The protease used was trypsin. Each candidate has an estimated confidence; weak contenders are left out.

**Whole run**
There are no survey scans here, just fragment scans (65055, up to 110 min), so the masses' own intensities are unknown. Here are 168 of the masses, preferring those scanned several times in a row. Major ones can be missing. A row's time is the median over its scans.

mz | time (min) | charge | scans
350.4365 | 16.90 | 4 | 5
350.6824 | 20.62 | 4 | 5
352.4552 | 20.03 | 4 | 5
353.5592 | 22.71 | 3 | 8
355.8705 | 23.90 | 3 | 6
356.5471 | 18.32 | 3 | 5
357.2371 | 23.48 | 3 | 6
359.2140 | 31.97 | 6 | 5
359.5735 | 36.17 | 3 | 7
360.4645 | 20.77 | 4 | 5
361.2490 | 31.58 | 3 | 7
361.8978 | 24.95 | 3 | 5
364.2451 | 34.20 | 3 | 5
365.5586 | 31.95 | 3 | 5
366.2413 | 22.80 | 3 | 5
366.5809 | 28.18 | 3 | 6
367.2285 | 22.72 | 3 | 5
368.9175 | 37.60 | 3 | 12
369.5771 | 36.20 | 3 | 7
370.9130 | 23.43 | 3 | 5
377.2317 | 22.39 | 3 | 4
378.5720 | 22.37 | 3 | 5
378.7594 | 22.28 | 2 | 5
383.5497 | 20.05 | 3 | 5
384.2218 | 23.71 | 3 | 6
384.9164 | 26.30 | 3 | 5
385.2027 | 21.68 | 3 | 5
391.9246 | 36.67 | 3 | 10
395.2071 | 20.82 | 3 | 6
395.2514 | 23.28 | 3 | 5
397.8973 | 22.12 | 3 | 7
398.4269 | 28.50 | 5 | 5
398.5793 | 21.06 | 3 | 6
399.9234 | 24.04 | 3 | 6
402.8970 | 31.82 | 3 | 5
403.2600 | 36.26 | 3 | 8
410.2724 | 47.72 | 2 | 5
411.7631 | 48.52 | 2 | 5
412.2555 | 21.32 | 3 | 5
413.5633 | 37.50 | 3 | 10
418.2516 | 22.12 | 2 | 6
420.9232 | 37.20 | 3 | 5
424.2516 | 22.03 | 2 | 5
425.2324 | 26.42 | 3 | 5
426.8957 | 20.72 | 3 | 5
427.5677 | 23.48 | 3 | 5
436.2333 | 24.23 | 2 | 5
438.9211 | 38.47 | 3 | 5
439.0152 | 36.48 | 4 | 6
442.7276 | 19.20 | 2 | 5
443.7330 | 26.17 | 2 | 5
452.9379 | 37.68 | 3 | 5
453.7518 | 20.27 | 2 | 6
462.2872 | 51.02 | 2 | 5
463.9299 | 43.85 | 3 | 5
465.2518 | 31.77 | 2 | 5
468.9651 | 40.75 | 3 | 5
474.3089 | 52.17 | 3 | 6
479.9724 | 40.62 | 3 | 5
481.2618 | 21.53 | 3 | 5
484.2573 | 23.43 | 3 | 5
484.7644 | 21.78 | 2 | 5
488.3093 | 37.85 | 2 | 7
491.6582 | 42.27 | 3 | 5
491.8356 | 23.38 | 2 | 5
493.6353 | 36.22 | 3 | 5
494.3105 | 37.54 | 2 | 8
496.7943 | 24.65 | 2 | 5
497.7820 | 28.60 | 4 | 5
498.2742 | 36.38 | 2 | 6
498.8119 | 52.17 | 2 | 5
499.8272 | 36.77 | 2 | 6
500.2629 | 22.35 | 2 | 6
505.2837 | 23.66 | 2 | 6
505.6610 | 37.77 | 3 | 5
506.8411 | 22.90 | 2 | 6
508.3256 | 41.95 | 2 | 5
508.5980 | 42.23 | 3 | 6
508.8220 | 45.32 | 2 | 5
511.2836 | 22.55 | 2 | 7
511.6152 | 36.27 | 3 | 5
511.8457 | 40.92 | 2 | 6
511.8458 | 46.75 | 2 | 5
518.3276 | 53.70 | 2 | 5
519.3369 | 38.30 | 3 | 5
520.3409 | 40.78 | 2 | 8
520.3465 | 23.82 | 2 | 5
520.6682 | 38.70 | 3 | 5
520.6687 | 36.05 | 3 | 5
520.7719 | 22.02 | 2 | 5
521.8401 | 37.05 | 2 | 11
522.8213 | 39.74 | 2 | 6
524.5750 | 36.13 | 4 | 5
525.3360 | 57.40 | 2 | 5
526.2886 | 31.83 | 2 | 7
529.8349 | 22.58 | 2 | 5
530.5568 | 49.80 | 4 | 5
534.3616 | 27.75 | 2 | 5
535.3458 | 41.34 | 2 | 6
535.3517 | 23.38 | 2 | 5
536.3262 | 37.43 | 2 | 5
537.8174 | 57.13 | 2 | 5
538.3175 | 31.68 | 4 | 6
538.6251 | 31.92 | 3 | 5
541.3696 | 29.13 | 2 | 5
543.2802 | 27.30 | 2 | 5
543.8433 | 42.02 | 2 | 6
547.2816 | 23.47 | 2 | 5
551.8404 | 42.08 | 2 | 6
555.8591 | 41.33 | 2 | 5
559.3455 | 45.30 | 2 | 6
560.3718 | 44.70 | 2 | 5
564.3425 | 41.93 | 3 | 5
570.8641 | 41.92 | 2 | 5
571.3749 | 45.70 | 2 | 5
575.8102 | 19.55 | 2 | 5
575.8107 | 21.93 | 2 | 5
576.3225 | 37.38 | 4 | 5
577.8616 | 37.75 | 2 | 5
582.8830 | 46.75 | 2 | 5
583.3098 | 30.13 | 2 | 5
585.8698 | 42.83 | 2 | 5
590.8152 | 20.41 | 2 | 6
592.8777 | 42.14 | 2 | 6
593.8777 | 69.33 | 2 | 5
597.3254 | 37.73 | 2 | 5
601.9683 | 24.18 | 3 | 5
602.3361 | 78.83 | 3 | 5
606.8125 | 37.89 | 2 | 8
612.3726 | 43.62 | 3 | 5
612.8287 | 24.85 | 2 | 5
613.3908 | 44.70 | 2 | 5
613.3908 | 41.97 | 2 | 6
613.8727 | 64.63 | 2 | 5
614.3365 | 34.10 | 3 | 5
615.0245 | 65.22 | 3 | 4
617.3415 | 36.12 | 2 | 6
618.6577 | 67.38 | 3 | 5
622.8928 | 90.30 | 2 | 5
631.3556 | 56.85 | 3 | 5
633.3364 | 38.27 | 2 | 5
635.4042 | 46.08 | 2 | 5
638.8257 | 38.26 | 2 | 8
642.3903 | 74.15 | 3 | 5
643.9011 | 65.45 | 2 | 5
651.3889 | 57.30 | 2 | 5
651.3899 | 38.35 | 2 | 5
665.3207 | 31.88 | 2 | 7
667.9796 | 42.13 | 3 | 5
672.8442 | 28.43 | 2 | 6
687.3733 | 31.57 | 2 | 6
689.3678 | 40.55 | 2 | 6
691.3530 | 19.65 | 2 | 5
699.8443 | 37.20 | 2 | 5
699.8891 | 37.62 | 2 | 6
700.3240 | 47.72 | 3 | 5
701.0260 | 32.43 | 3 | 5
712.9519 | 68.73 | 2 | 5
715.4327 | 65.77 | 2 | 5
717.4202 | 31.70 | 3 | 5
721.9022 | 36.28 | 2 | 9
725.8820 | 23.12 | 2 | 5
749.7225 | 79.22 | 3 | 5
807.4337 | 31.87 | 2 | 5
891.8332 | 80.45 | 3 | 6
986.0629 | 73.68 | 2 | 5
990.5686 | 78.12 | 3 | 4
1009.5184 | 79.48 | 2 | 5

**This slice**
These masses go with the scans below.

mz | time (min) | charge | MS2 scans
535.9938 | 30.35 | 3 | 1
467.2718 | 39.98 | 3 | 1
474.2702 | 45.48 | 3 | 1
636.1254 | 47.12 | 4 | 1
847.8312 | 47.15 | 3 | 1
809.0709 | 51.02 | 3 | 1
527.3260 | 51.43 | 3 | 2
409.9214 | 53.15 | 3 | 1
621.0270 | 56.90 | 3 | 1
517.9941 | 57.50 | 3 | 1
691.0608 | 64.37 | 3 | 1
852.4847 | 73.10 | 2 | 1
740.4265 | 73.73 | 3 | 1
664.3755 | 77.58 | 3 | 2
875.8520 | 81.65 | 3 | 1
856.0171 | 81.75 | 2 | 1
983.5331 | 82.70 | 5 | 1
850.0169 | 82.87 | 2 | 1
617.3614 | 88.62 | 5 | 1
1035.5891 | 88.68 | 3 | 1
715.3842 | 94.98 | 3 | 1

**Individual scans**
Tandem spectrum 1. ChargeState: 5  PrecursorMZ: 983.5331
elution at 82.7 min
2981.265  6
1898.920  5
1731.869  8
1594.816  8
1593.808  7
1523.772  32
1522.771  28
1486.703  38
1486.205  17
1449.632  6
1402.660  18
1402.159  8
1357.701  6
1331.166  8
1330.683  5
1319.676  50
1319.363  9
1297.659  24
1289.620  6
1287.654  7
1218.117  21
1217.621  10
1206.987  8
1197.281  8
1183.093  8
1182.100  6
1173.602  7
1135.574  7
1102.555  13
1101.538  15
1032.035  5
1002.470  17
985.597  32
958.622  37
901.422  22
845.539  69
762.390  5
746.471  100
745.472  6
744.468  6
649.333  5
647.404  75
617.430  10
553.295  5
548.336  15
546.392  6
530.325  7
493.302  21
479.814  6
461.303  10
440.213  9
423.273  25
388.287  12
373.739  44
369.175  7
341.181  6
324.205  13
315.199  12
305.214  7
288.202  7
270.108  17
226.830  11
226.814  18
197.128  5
Proposed peptides:
1. [+304.2071]-GVSVVVLPGDVALK[+304.2071]PAPEGATMHWYHAPQPVVTPEEEELR (fairly high)
Assigned peaks: 197.128 int PV; 270.108 int PGD; 288.202 y2; 305.214 whole tag; 369.175 int PGDV; 440.213 int PGDVA; 461.303 b2; 530.325 b3-H2O; 546.392 int LK[+304.2071]; 548.336 b3; 553.295 int PGDVAL; 617.430 int ALK[+304.2071]; 647.404 b4; 649.333 y11++; 746.471 b5; 845.539 b6; 901.422 y7; 958.622 b7; 1002.470 y8; 1101.538 y9; 1297.659 y11; 1402.159 y24++; 1402.660 y24++ isotope; 1486.205 y26++; 1486.703 y26++ isotope; 1522.771 y13; 1523.772 y13 isotope; 1593.808 y14; 1594.816 y14 isotope

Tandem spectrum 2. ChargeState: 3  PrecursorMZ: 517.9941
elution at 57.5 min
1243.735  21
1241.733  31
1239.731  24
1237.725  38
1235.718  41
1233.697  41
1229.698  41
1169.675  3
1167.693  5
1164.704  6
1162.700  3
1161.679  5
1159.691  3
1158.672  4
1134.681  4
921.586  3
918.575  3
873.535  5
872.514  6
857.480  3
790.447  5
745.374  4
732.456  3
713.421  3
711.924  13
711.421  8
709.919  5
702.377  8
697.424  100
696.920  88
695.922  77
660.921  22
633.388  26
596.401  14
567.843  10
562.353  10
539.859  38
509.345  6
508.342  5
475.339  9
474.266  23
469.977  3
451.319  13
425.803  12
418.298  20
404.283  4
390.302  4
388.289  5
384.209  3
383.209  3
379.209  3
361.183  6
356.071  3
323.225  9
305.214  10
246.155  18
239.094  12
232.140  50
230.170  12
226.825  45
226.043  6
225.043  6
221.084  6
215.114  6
Proposed peptides:
1. [+304.2071]-IK[+304.2071]VELEGR (high)
Assigned peaks: 215.114 y2-NH3; 232.140 y2; 305.214 whole tag; 361.183 y3; 390.302 a1; 418.298 b1; 425.803 b2++; 474.266 y4; 475.339 b3++; 539.859 b4++; 567.843 y7++; 596.401 b5++; 660.921 b6++; 702.377 y6; 1134.681 y7

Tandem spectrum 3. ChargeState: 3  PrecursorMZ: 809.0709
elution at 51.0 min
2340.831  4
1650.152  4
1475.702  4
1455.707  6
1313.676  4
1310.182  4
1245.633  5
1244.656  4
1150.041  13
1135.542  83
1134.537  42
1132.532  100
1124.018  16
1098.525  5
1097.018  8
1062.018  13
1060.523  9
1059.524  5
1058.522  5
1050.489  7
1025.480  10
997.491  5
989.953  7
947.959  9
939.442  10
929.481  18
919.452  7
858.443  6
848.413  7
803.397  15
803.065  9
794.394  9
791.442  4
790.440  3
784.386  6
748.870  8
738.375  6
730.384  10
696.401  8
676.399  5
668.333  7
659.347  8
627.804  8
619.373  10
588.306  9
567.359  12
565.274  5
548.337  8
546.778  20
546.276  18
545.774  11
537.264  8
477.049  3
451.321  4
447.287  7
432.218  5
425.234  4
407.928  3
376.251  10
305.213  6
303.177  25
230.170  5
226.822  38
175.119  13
Proposed peptides:
1. [+304.2071]-AATAGNGNEAAIEAQAAGVEQR and a sodium ion in place of a proton (+21.982 Da), position not fixed by the fragments (fairly high)
Assigned peaks: 175.119 y1; 303.177 y2; 305.213 whole tag; 376.251 b1; 432.218 y3; 447.287 b2; 548.337 b3; 588.306 y5; 619.373 b4; 659.347 y6; 676.399 b5; 730.384 y7; 790.440 b6; 803.065 precursor-H2O+++; 803.397 precursor-NH3+++; 858.443 y8; 929.481 y9; 939.442 y19++; 989.953 y20++; 1025.480 y21++; 1058.522 y10; 1059.524 y10 isotope; 1313.676 y13

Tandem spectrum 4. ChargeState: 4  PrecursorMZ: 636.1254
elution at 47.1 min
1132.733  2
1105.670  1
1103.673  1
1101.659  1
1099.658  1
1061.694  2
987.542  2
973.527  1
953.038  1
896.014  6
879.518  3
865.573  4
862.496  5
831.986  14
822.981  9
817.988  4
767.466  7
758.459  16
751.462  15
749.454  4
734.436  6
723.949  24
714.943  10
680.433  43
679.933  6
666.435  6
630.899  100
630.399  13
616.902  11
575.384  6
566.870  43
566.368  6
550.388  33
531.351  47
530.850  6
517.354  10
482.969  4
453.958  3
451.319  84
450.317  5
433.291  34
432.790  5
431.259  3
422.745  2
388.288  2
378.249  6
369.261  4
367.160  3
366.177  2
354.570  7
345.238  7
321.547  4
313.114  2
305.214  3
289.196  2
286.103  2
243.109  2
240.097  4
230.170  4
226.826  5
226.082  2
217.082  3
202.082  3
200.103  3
Proposed peptides:
1. [+304.2071]-K[+304.2071]QPVAQVSSEQNSVK[+304.2071] (high)
Assigned peaks: 200.103 int AQ; 202.082 int NS; 217.082 int SE; 243.109 int QN; 305.214 whole tag; 369.261 b1++; 431.259 y5-H2O++; 433.291 b2++; 451.319 y1; 531.351 b4++; 550.388 y2; 566.870 b5++; 630.899 b6++; 680.433 b7++; 714.943 b8-H2O++; 723.949 b8++; 734.436 y4-NH3; 751.462 y4; 758.459 b9-H2O++; 767.466 b9++; 822.981 b10-H2O++; 831.986 b10++; 862.496 y5-NH3; 865.573 b2; 879.518 y5; 896.014 b11++; 953.038 b12++; 987.542 b13-H2O++; 1061.694 b4; 1132.733 b5

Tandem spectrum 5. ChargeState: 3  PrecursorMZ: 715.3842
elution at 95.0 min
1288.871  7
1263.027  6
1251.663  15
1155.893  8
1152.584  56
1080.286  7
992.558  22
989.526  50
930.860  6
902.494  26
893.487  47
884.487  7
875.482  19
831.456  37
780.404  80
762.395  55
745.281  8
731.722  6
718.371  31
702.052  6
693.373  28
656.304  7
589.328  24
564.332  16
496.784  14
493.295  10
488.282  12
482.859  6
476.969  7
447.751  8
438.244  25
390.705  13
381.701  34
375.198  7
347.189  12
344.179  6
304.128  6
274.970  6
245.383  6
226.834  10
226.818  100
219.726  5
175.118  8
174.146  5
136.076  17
Proposed peptides:
1. [+304.2071]-STAESIVYSALETLAQ[+0.9840]R (high)
Assigned peaks: 136.076 immonium Y; 175.118 y1; 344.179 int LET; 375.198 y3; 488.282 y4; 493.295 b2; 564.332 b3; 589.328 y5; 693.373 b4; 718.371 y6; 762.395 b5-H2O; 780.404 b5; 831.456 y7; 875.482 b6-H2O; 884.487 y8-H2O; 893.487 b6; 902.494 y8; 989.526 y9; 992.558 b7; 1152.584 y10; 1251.663 y11

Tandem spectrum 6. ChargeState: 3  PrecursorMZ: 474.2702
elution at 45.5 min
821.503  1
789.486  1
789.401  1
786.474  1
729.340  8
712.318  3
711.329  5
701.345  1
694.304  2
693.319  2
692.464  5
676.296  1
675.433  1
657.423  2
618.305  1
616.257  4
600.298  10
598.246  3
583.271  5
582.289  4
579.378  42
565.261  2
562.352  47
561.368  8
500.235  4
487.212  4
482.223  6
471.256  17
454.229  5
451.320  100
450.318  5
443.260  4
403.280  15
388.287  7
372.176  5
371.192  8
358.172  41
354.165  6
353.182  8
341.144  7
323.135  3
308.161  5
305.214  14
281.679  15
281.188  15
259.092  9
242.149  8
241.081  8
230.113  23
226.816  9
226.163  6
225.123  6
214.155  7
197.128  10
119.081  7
Proposed peptides:
1. TQQIEELQK[+304.2071] (high)
Assigned peaks: 214.155 int QI-CO; 226.163 y1++; 230.113 b2; 241.081 int EE-H2O; 242.149 int QI; 259.092 int EE; 281.679 y2-NH3++; 305.214 whole tag; 341.144 b3-NH3; 353.182 int QIE-H2O; 354.165 int IEE-H2O; 358.172 b3; 371.192 int QIE; 372.176 int IEE; 443.260 a4; 451.320 y1; 454.229 b4-NH3; 471.256 b4; 500.235 int QIEE; 561.368 y2-H2O; 562.352 y2-NH3; 579.378 y2; 582.289 b5-H2O; 583.271 b5-NH3; 600.298 b5; 675.433 y3-NH3; 692.464 y3; 701.345 a6; 711.329 b6-H2O; 712.318 b6-NH3; 729.340 b6; 821.503 y4

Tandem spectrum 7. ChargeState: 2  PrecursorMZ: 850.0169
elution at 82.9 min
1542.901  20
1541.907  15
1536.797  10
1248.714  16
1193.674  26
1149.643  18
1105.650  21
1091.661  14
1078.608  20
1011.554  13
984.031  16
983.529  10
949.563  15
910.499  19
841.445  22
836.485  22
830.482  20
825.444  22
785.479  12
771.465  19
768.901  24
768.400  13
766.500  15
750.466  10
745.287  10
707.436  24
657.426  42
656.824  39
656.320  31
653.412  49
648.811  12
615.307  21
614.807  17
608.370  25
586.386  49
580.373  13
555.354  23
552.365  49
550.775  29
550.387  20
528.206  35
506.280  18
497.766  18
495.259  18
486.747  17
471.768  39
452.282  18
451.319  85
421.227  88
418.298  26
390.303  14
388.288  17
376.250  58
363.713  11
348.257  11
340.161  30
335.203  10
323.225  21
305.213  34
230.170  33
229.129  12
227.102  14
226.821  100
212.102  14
Proposed peptides:
1. [+304.2071]-FGVVELEAVK[+304.2071] (high)
Assigned peaks: 305.213 whole tag; 451.319 y1; 452.282 b1; 550.387 y2; 580.373 a3; 608.370 b3; 707.436 b4; 750.466 y4; 836.485 b5; 949.563 b6; 1078.608 b7; 1091.661 y7; 1149.643 b8; 1248.714 b9

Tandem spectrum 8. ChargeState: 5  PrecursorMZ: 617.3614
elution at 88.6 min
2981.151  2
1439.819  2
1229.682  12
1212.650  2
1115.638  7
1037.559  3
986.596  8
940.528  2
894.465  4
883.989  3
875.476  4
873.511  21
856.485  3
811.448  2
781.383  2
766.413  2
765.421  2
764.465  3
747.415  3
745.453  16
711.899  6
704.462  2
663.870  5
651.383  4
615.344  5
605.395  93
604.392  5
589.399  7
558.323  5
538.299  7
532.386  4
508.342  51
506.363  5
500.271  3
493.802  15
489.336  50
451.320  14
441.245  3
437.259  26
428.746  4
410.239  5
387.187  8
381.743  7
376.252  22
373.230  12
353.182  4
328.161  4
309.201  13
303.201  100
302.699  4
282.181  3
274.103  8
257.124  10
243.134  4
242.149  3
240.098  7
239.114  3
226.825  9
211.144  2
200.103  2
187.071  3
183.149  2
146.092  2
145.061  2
Proposed peptides:
1. [+304.2071]-AIQQQIENPLAQQILSGELVPGK[+304.2071] (high)
Assigned peaks: 145.061 int SG; 183.149 int PL-CO; 187.071 int GE; 200.103 int AQ; 211.144 int PL; 242.149 int IQ; 243.134 int IE; 257.124 int QQ; 274.103 int SGE; 282.181 int PLA; 303.201 y3++; 328.161 int AQQ; 376.252 b1; 387.187 int LSGE; 410.239 int PLAQ; 441.245 int LAQQ; 451.320 y1; 489.336 b2; 508.342 y2; 538.299 int PLAQQ; 589.399 a3; 605.395 y3; 651.383 int PLAQQI; 704.462 y4; 745.453 b4; 856.485 b5-NH3; 873.511 b5; 986.596 b6; 1115.638 b7; 1212.650 b8-NH3; 1229.682 b8; 1439.819 b10

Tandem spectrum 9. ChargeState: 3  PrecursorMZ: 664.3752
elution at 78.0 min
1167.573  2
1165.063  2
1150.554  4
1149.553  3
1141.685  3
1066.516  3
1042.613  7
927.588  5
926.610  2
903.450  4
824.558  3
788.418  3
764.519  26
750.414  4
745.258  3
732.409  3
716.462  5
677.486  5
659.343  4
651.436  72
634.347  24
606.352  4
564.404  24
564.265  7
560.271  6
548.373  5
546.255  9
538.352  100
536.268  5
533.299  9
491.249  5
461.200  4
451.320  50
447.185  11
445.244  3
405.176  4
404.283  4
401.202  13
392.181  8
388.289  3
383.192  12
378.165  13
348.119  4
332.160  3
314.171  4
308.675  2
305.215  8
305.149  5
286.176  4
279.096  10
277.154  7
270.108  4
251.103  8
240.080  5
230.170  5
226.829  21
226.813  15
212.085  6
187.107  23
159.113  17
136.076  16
Proposed peptides:
1. [+304.2071]-NNTPGN[+0.9840]YTFILK[+304.2071] (high)
Assigned peaks: 136.076 immonium Y; 270.108 int PGN[+0.9840]; 305.215 whole tag; 451.320 y1; 533.299 b2; 564.404 y2; 606.352 a3; 634.347 b3; 677.486 y3; 788.418 b5; 824.558 y4; 903.450 b6; 1066.516 b7; 1149.553 b8-H2O; 1150.554 b8-H2O isotope; 1167.573 b8

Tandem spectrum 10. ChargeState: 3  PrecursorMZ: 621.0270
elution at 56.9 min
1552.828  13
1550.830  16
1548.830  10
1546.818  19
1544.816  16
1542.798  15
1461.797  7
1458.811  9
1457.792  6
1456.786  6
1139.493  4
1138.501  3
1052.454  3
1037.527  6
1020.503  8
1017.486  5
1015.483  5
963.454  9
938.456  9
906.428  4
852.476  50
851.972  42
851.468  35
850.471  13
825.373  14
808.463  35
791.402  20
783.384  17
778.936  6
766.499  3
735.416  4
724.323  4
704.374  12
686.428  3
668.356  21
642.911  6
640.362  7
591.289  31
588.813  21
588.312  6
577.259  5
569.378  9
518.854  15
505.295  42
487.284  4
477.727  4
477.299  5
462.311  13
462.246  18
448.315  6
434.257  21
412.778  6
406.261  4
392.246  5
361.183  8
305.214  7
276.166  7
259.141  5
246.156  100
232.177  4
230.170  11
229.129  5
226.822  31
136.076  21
Proposed peptides:
1. [+304.2071]-SK[+304.2071]VITFSEDAR (low)
2. [+304.2071]-SK[+304.2071]VLTFSEDAR (low)
These differ only by I and L, which have the same mass.
Assigned peaks for the first candidate: 229.129 y2-NH3; 246.156 y2; 305.214 whole tag; 361.183 y3; 392.246 b1; 412.778 b2++; 462.311 b3++; 518.854 b4++; 569.378 b5++; 577.259 y5; 642.911 b6++; 686.428 b7++; 724.323 y6; 735.416 y10++; 808.463 b9++; 825.373 y7; 938.456 y8; 1020.503 y9-NH3; 1037.527 y9
Further peaks fit a co-eluting peptide: [+304.2071]-EAYDNGDSIEWTR (3+, m/z 620.63): 276.166 y2; 462.246 y3; 505.295 b2; 591.289 y4; 668.356 b3; 704.374 y5; 783.384 b4; 791.402 y6; 906.428 y7; 963.454 y8

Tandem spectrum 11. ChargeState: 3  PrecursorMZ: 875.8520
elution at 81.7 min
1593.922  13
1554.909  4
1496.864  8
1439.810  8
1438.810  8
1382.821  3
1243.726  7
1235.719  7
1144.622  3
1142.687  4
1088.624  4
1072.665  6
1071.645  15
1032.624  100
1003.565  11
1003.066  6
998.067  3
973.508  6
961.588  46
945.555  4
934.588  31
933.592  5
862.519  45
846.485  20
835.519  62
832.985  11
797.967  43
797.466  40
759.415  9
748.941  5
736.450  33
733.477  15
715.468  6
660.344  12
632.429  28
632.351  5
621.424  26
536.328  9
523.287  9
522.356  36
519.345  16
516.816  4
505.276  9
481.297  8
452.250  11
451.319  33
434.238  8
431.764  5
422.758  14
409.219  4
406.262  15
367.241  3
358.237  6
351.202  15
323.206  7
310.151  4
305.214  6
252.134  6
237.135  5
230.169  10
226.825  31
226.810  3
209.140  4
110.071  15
Proposed peptides:
1. [+304.2071]-TLLTQ[+0.9840]VAPPGVTAHVVDVAK[+304.2071] (high)
Assigned peaks: 110.071 immonium H; 209.140 int HV-CO; 237.135 int HV; 252.134 int PPG; 305.214 whole tag; 310.151 int TAH; 351.202 int PPGV; 406.262 b1; 409.219 int VTAH; 451.319 y1; 452.250 int PPGVT; 519.345 b2; 522.356 y2; 523.287 int PPGVTA; 536.328 y7++; 621.424 y3; 632.429 b3; 715.468 b4-H2O; 733.477 b4; 736.450 y4; 748.941 y12++; 797.466 y13++; 797.967 y13++ isotope; 832.985 y14++; 835.519 y5; 846.485 b14++; 862.519 b5; 933.592 a6; 934.588 y6; 945.555 b16++; 961.588 b6; 1003.066 b17++; 1003.565 b17++ isotope; 1032.624 b7; 1071.645 y7; 1142.687 y8; 1243.726 y9; 1382.821 b11; 1496.864 y12; 1554.909 b13; 1593.922 y13

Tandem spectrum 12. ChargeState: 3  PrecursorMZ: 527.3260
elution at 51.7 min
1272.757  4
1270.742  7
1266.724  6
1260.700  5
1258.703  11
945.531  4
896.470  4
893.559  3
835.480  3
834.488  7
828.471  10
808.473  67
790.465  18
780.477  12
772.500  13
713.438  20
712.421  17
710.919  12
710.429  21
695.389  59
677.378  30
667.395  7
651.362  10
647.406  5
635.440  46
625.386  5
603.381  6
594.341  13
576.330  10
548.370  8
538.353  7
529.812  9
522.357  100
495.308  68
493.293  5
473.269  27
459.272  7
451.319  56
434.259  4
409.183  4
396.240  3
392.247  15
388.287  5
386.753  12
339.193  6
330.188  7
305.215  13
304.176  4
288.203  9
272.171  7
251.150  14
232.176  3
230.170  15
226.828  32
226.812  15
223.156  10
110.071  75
Proposed peptides:
1. [+304.2071]-STTTLHLAK[+304.2071] (high)
Assigned peaks: 110.071 immonium H; 223.156 int LH-CO; 251.150 int LH; 305.215 whole tag; 386.753 y4++; 392.247 b1; 451.319 y1; 473.269 b6++; 493.293 b2; 522.357 y2; 529.812 b7++; 576.330 b3-H2O; 594.341 b3; 635.440 y3; 667.395 a4; 677.378 b4-H2O; 695.389 b4; 772.500 y4; 780.477 a5; 790.465 b5-H2O; 808.473 b5; 945.531 b6

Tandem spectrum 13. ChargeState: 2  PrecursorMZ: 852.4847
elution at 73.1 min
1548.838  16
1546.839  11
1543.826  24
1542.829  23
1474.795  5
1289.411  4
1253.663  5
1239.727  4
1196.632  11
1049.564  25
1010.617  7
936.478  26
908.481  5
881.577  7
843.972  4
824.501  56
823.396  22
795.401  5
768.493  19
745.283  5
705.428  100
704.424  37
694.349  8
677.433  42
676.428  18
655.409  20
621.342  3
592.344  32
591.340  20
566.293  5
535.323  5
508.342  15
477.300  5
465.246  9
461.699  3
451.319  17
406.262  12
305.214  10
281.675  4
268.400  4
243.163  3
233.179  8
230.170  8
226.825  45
Proposed peptides:
1. [+304.2071]-C[+57.0215]TQELLFGK[+304.2071] (high)
Assigned peaks: 305.214 whole tag; 451.319 y1; 465.246 b1; 508.342 y2; 566.293 b2; 655.409 y3; 694.349 b3; 768.493 y4; 795.401 a4; 823.396 b4; 843.972 precursor-NH3++; 881.577 y5; 908.481 a5; 936.478 b5; 1010.617 y6; 1049.564 b6; 1196.632 b7; 1239.727 y8; 1253.663 b8

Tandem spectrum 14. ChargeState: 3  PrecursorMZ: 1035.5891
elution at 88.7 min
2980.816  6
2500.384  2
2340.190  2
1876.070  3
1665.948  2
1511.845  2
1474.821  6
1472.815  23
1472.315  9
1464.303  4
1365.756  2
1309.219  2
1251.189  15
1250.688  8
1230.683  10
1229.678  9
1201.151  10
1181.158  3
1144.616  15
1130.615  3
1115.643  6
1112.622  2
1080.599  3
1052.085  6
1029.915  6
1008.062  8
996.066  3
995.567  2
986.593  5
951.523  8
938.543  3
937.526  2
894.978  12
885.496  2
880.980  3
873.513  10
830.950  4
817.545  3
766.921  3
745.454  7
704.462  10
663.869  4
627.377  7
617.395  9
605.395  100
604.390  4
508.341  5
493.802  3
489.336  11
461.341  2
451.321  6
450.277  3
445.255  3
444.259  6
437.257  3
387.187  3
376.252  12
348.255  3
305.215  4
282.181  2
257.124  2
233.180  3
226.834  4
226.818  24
Against scan 8, the neutral mass is about 21.97 Da heavier. The peaks in common include scan 8's b5, b6, b7, b8, y1, y2, y3 and y4.
Proposed peptides:
1. [+304.2071]-AIQQQIENPLAQQILSGELVPGK[+304.2071] + a sodium ion in place of a proton (+21.982 Da) (site open) (fairly high)
Assigned peaks: 257.124 int QQ; 282.181 int PLA; 305.215 whole tag; 348.255 a1; 376.252 b1; 451.321 y1; 461.341 a2; 489.336 b2; 508.341 y2; 605.395 y3; 617.395 b3; 704.462 y4; 745.454 b4; 817.545 y5; 873.513 b5; 938.543 y15++; 986.593 b6; 995.567 y16++; 996.066 y16++ isotope; 1029.915 precursor-NH3+++; 1112.622 y8; 1115.643 b7; 1229.678 b8; 1230.683 b8 isotope; 1665.948 y13; 1876.070 y15; 2500.384 b20

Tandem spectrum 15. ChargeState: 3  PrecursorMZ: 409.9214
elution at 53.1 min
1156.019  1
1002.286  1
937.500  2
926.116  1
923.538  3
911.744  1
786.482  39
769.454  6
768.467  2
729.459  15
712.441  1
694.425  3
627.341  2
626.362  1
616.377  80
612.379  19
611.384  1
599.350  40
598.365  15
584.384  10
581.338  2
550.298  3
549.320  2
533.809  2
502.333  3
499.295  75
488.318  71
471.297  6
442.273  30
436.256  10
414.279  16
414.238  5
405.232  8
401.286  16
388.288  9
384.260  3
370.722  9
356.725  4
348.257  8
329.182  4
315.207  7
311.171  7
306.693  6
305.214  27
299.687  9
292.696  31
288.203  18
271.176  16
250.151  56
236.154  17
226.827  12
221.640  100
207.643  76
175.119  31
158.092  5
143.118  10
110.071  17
Proposed peptides:
1. [+304.2071]-HGLQSILR (high)
Assigned peaks: 110.071 immonium H; 158.092 y1-NH3; 175.119 y1; 221.640 b1++; 250.151 b2++; 271.176 y2-NH3; 288.203 y2; 299.687 y5-H2O++; 305.214 whole tag; 306.693 b3++; 311.171 int LQS-H2O; 329.182 int LQS; 370.722 b4++; 384.260 y3-NH3; 401.286 y3; 405.232 b5-H2O++; 414.238 b5++; 414.279 a1; 442.273 b1; 471.297 a2; 488.318 y4; 499.295 b2; 584.384 a3; 598.365 y5-H2O; 599.350 y5-NH3; 612.379 b3; 616.377 y5; 729.459 y6; 768.467 y7-H2O; 769.454 y7-NH3; 786.482 y7

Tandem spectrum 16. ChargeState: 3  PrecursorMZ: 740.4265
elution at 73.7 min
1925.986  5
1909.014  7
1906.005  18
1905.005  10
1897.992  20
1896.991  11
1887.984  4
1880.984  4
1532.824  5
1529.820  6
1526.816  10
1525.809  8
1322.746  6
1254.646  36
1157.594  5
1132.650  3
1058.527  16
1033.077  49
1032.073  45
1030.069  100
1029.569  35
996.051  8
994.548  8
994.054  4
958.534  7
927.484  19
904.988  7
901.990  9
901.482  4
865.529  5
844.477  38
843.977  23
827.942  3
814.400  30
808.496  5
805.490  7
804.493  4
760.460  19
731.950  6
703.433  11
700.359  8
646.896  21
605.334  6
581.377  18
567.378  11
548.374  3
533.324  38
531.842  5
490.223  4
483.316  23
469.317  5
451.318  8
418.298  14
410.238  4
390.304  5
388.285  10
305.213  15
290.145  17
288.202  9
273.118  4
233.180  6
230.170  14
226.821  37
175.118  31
Proposed peptides:
1. [+304.2071]-LDK[+304.2071]PVMLGGPLAEDR (high)
Assigned peaks: 175.118 y1; 273.118 y2-NH3; 290.145 y2; 305.213 whole tag; 390.304 a1; 418.298 b1; 483.316 b3++; 490.223 y4; 531.842 b4++; 533.324 b2; 581.377 b5++; 646.896 b6++; 700.359 y6; 703.433 b7++; 731.950 b8++; 760.460 b9++; 814.400 y8; 843.977 y13++; 844.477 y13++ isotope; 865.529 b11++; 901.482 y14++; 901.990 y14++ isotope; 927.484 y9; 1058.527 y10; 1157.594 y11; 1254.646 y12

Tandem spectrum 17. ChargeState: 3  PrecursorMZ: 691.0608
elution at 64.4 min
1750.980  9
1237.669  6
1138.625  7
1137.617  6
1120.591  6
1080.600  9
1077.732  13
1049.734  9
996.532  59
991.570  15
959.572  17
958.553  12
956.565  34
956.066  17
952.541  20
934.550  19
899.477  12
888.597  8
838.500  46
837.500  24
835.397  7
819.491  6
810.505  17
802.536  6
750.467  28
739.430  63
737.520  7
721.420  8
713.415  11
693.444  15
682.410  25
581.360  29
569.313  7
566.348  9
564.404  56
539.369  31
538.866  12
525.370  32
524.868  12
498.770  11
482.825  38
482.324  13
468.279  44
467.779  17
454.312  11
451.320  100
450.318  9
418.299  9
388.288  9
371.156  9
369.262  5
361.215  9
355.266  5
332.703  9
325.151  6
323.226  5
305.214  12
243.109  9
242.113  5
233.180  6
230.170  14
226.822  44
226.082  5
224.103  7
Proposed peptides:
1. [+304.2071]-YLTGVNQGPSGELK[+304.2071] (high)
Assigned peaks: 224.103 int GPS-H2O; 242.113 int GPS; 243.109 int NQ; 305.214 whole tag; 371.156 int PSGE; 451.320 y1; 467.779 y6++; 468.279 b1; 564.404 y2; 581.360 b2; 682.410 b3; 693.444 y3; 721.420 b4-H2O; 739.430 b4; 750.467 y4; 810.505 a5; 819.491 y5-H2O; 837.500 y5; 838.500 b5; 934.550 y6; 952.541 b6; 991.570 y7; 1080.600 b7; 1120.591 b8-NH3; 1137.617 b8; 1138.625 b8 isotope
Further peaks fit a co-eluting peptide: [+304.2071]-K[+304.2071]VAGIPGEFDK[+304.2071] (3+, m/z 691.76): 566.348 y2; 713.415 y3; 899.477 y5; 996.532 y6; 1077.732 b5; 1237.669 y9

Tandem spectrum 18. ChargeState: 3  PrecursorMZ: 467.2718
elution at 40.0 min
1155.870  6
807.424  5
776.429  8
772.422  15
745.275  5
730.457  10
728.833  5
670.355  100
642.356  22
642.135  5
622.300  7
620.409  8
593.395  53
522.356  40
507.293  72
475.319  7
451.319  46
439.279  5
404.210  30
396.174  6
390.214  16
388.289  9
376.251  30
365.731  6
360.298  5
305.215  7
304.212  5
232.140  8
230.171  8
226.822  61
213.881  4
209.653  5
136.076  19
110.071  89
Proposed peptides:
1. [+304.2071]-AMYHAAK[+304.2071] (high)
Assigned peaks: 110.071 immonium H; 136.076 immonium Y; 305.215 whole tag; 365.731 y4++; 376.251 b1; 404.210 b4++; 451.319 y1; 507.293 b2; 522.356 y2; 593.395 y3; 642.356 a3; 670.355 b3; 730.457 y4

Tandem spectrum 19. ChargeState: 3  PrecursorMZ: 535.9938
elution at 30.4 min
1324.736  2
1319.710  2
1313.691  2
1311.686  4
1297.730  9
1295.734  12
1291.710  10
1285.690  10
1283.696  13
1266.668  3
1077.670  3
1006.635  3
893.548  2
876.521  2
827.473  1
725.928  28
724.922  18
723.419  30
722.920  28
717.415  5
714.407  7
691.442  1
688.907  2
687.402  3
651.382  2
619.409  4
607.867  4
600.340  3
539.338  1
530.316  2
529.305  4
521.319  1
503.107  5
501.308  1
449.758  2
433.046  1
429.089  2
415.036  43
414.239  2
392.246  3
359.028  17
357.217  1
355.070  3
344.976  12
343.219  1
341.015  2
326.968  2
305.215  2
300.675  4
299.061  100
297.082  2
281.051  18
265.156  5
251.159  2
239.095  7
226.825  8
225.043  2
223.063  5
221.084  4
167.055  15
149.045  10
Proposed peptides:
1. [+304.2071]-SHALNATK[+304.2071]R (fairly high)
Assigned peaks: 265.156 b2++; 300.675 b3++; 305.215 whole tag; 357.217 b4++; 392.246 b1; 414.239 b5++; 449.758 b6++; 501.308 a2; 529.305 b2; 530.316 precursor-NH3+++; 539.338 y7++; 600.340 b3; 607.867 y8++; 691.442 y3-NH3; 827.473 b5; 876.521 y5-NH3; 893.548 y5; 1006.635 y6; 1077.670 y7

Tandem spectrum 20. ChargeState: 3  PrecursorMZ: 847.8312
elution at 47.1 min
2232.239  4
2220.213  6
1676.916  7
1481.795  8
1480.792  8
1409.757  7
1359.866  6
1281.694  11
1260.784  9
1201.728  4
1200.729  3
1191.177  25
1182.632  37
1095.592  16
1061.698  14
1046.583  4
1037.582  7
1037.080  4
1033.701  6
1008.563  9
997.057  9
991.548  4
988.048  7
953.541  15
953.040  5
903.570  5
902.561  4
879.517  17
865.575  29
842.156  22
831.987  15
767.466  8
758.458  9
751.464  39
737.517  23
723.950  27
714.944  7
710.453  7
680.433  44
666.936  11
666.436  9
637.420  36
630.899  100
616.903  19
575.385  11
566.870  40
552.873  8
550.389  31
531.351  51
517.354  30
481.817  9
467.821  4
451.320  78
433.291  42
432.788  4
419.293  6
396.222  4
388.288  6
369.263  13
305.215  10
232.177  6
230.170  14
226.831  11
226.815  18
The same neutral mass as scan 4, at another charge and at about the same time. The peaks in common include that scan's b8++, b9++, b10++, b12++, y1, y2, y4 and y5.
Proposed peptides:
1. [+304.2071]-K[+304.2071]QPVAQVSSEQNSVK[+304.2071] (high)
Assigned peaks: 305.215 whole tag; 369.263 b1++; 396.222 int QPVA; 433.291 b2++; 451.320 y1; 481.817 b3++; 531.351 b4++; 550.389 y2; 566.870 b5++; 630.899 b6++; 637.420 y3; 680.433 b7++; 714.944 b8-H2O++; 723.950 b8++; 737.517 b1; 751.464 y4; 758.458 b9-H2O++; 767.466 b9++; 831.987 b10++; 842.156 precursor-NH3+++; 865.575 b2; 879.517 y5; 953.040 b12++; 988.048 b13-NH3++; 1008.563 y6; 1033.701 a4; 1037.080 b14-H2O++; 1037.582 b14-NH3++; 1061.698 b4; 1095.592 y7; 1182.632 y8; 1260.784 b6; 1281.694 y9; 1359.866 b7; 1409.757 y10; 1480.792 y11; 1481.795 y11 isotope; 1676.916 y13

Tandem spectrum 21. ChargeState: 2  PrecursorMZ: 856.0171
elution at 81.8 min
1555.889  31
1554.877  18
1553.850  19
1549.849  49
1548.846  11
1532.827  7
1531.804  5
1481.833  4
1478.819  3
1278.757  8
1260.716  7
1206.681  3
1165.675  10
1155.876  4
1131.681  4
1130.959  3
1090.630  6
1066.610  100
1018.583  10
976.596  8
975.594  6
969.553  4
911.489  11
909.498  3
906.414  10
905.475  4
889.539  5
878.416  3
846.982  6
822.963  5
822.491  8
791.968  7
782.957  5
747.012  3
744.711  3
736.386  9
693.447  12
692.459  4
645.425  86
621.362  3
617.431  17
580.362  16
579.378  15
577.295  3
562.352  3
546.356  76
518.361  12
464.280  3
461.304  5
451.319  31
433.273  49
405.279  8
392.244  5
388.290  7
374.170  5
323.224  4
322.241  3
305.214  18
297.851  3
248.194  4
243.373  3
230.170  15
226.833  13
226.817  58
Proposed peptides:
1. [+304.2071]-QLVPFEIEK[+304.2071] (fairly high)
Assigned peaks: 305.214 whole tag; 374.170 int PFE; 405.279 a1; 433.273 b1; 451.319 y1; 518.361 a2; 546.356 b2; 562.352 y2-H2O; 580.362 y2; 617.431 a3; 645.425 b3; 693.447 y3; 822.491 y4; 889.539 b5; 969.553 y5; 1018.583 b6; 1066.610 y6; 1131.681 b7; 1165.675 y7; 1260.716 b8; 1278.757 y8

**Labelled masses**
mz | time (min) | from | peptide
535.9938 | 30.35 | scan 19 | [+304.2071]-SHALNATK[+304.2071]R
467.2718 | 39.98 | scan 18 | [+304.2071]-AMYHAAK[+304.2071]
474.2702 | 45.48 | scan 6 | TQQIEELQK[+304.2071]
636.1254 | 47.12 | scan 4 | [+304.2071]-K[+304.2071]QPVAQVSSEQNSVK[+304.2071]
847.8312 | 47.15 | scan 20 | [+304.2071]-K[+304.2071]QPVAQVSSEQNSVK[+304.2071]
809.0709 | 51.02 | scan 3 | [+304.2071]-AATAGNGNEAAIEAQAAGVEQR, carrying a sodium ion in place of a proton (+21.982 Da) at an undetermined site
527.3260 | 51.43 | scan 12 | [+304.2071]-STTTLHLAK[+304.2071]
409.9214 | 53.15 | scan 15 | [+304.2071]-HGLQSILR
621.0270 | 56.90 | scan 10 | [+304.2071]-SK[+304.2071]VITFSEDAR (I or L uncertain)
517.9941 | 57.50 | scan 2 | [+304.2071]-IK[+304.2071]VELEGR
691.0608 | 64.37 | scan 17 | [+304.2071]-YLTGVNQGPSGELK[+304.2071]
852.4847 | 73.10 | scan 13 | [+304.2071]-C[+57.0215]TQELLFGK[+304.2071]
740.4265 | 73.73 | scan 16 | [+304.2071]-LDK[+304.2071]PVMLGGPLAEDR
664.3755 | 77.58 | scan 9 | [+304.2071]-NNTPGN[+0.9840]YTFILK[+304.2071]
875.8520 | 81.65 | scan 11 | [+304.2071]-TLLTQ[+0.9840]VAPPGVTAHVVDVAK[+304.2071]
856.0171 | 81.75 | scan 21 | [+304.2071]-QLVPFEIEK[+304.2071]
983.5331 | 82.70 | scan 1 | [+304.2071]-GVSVVVLPGDVALK[+304.2071]PAPEGATMHWYHAPQPVVTPEEEELR
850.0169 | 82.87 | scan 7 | [+304.2071]-FGVVELEAVK[+304.2071]
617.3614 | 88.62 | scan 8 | [+304.2071]-AIQQQIENPLAQQILSGELVPGK[+304.2071]
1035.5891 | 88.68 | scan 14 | [+304.2071]-AIQQQIENPLAQQILSGELVPGK[+304.2071] with a sodium ion in place of a proton (+21.982 Da); the site is not settled
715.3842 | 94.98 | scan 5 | [+304.2071]-STAESIVYSALETLAQ[+0.9840]R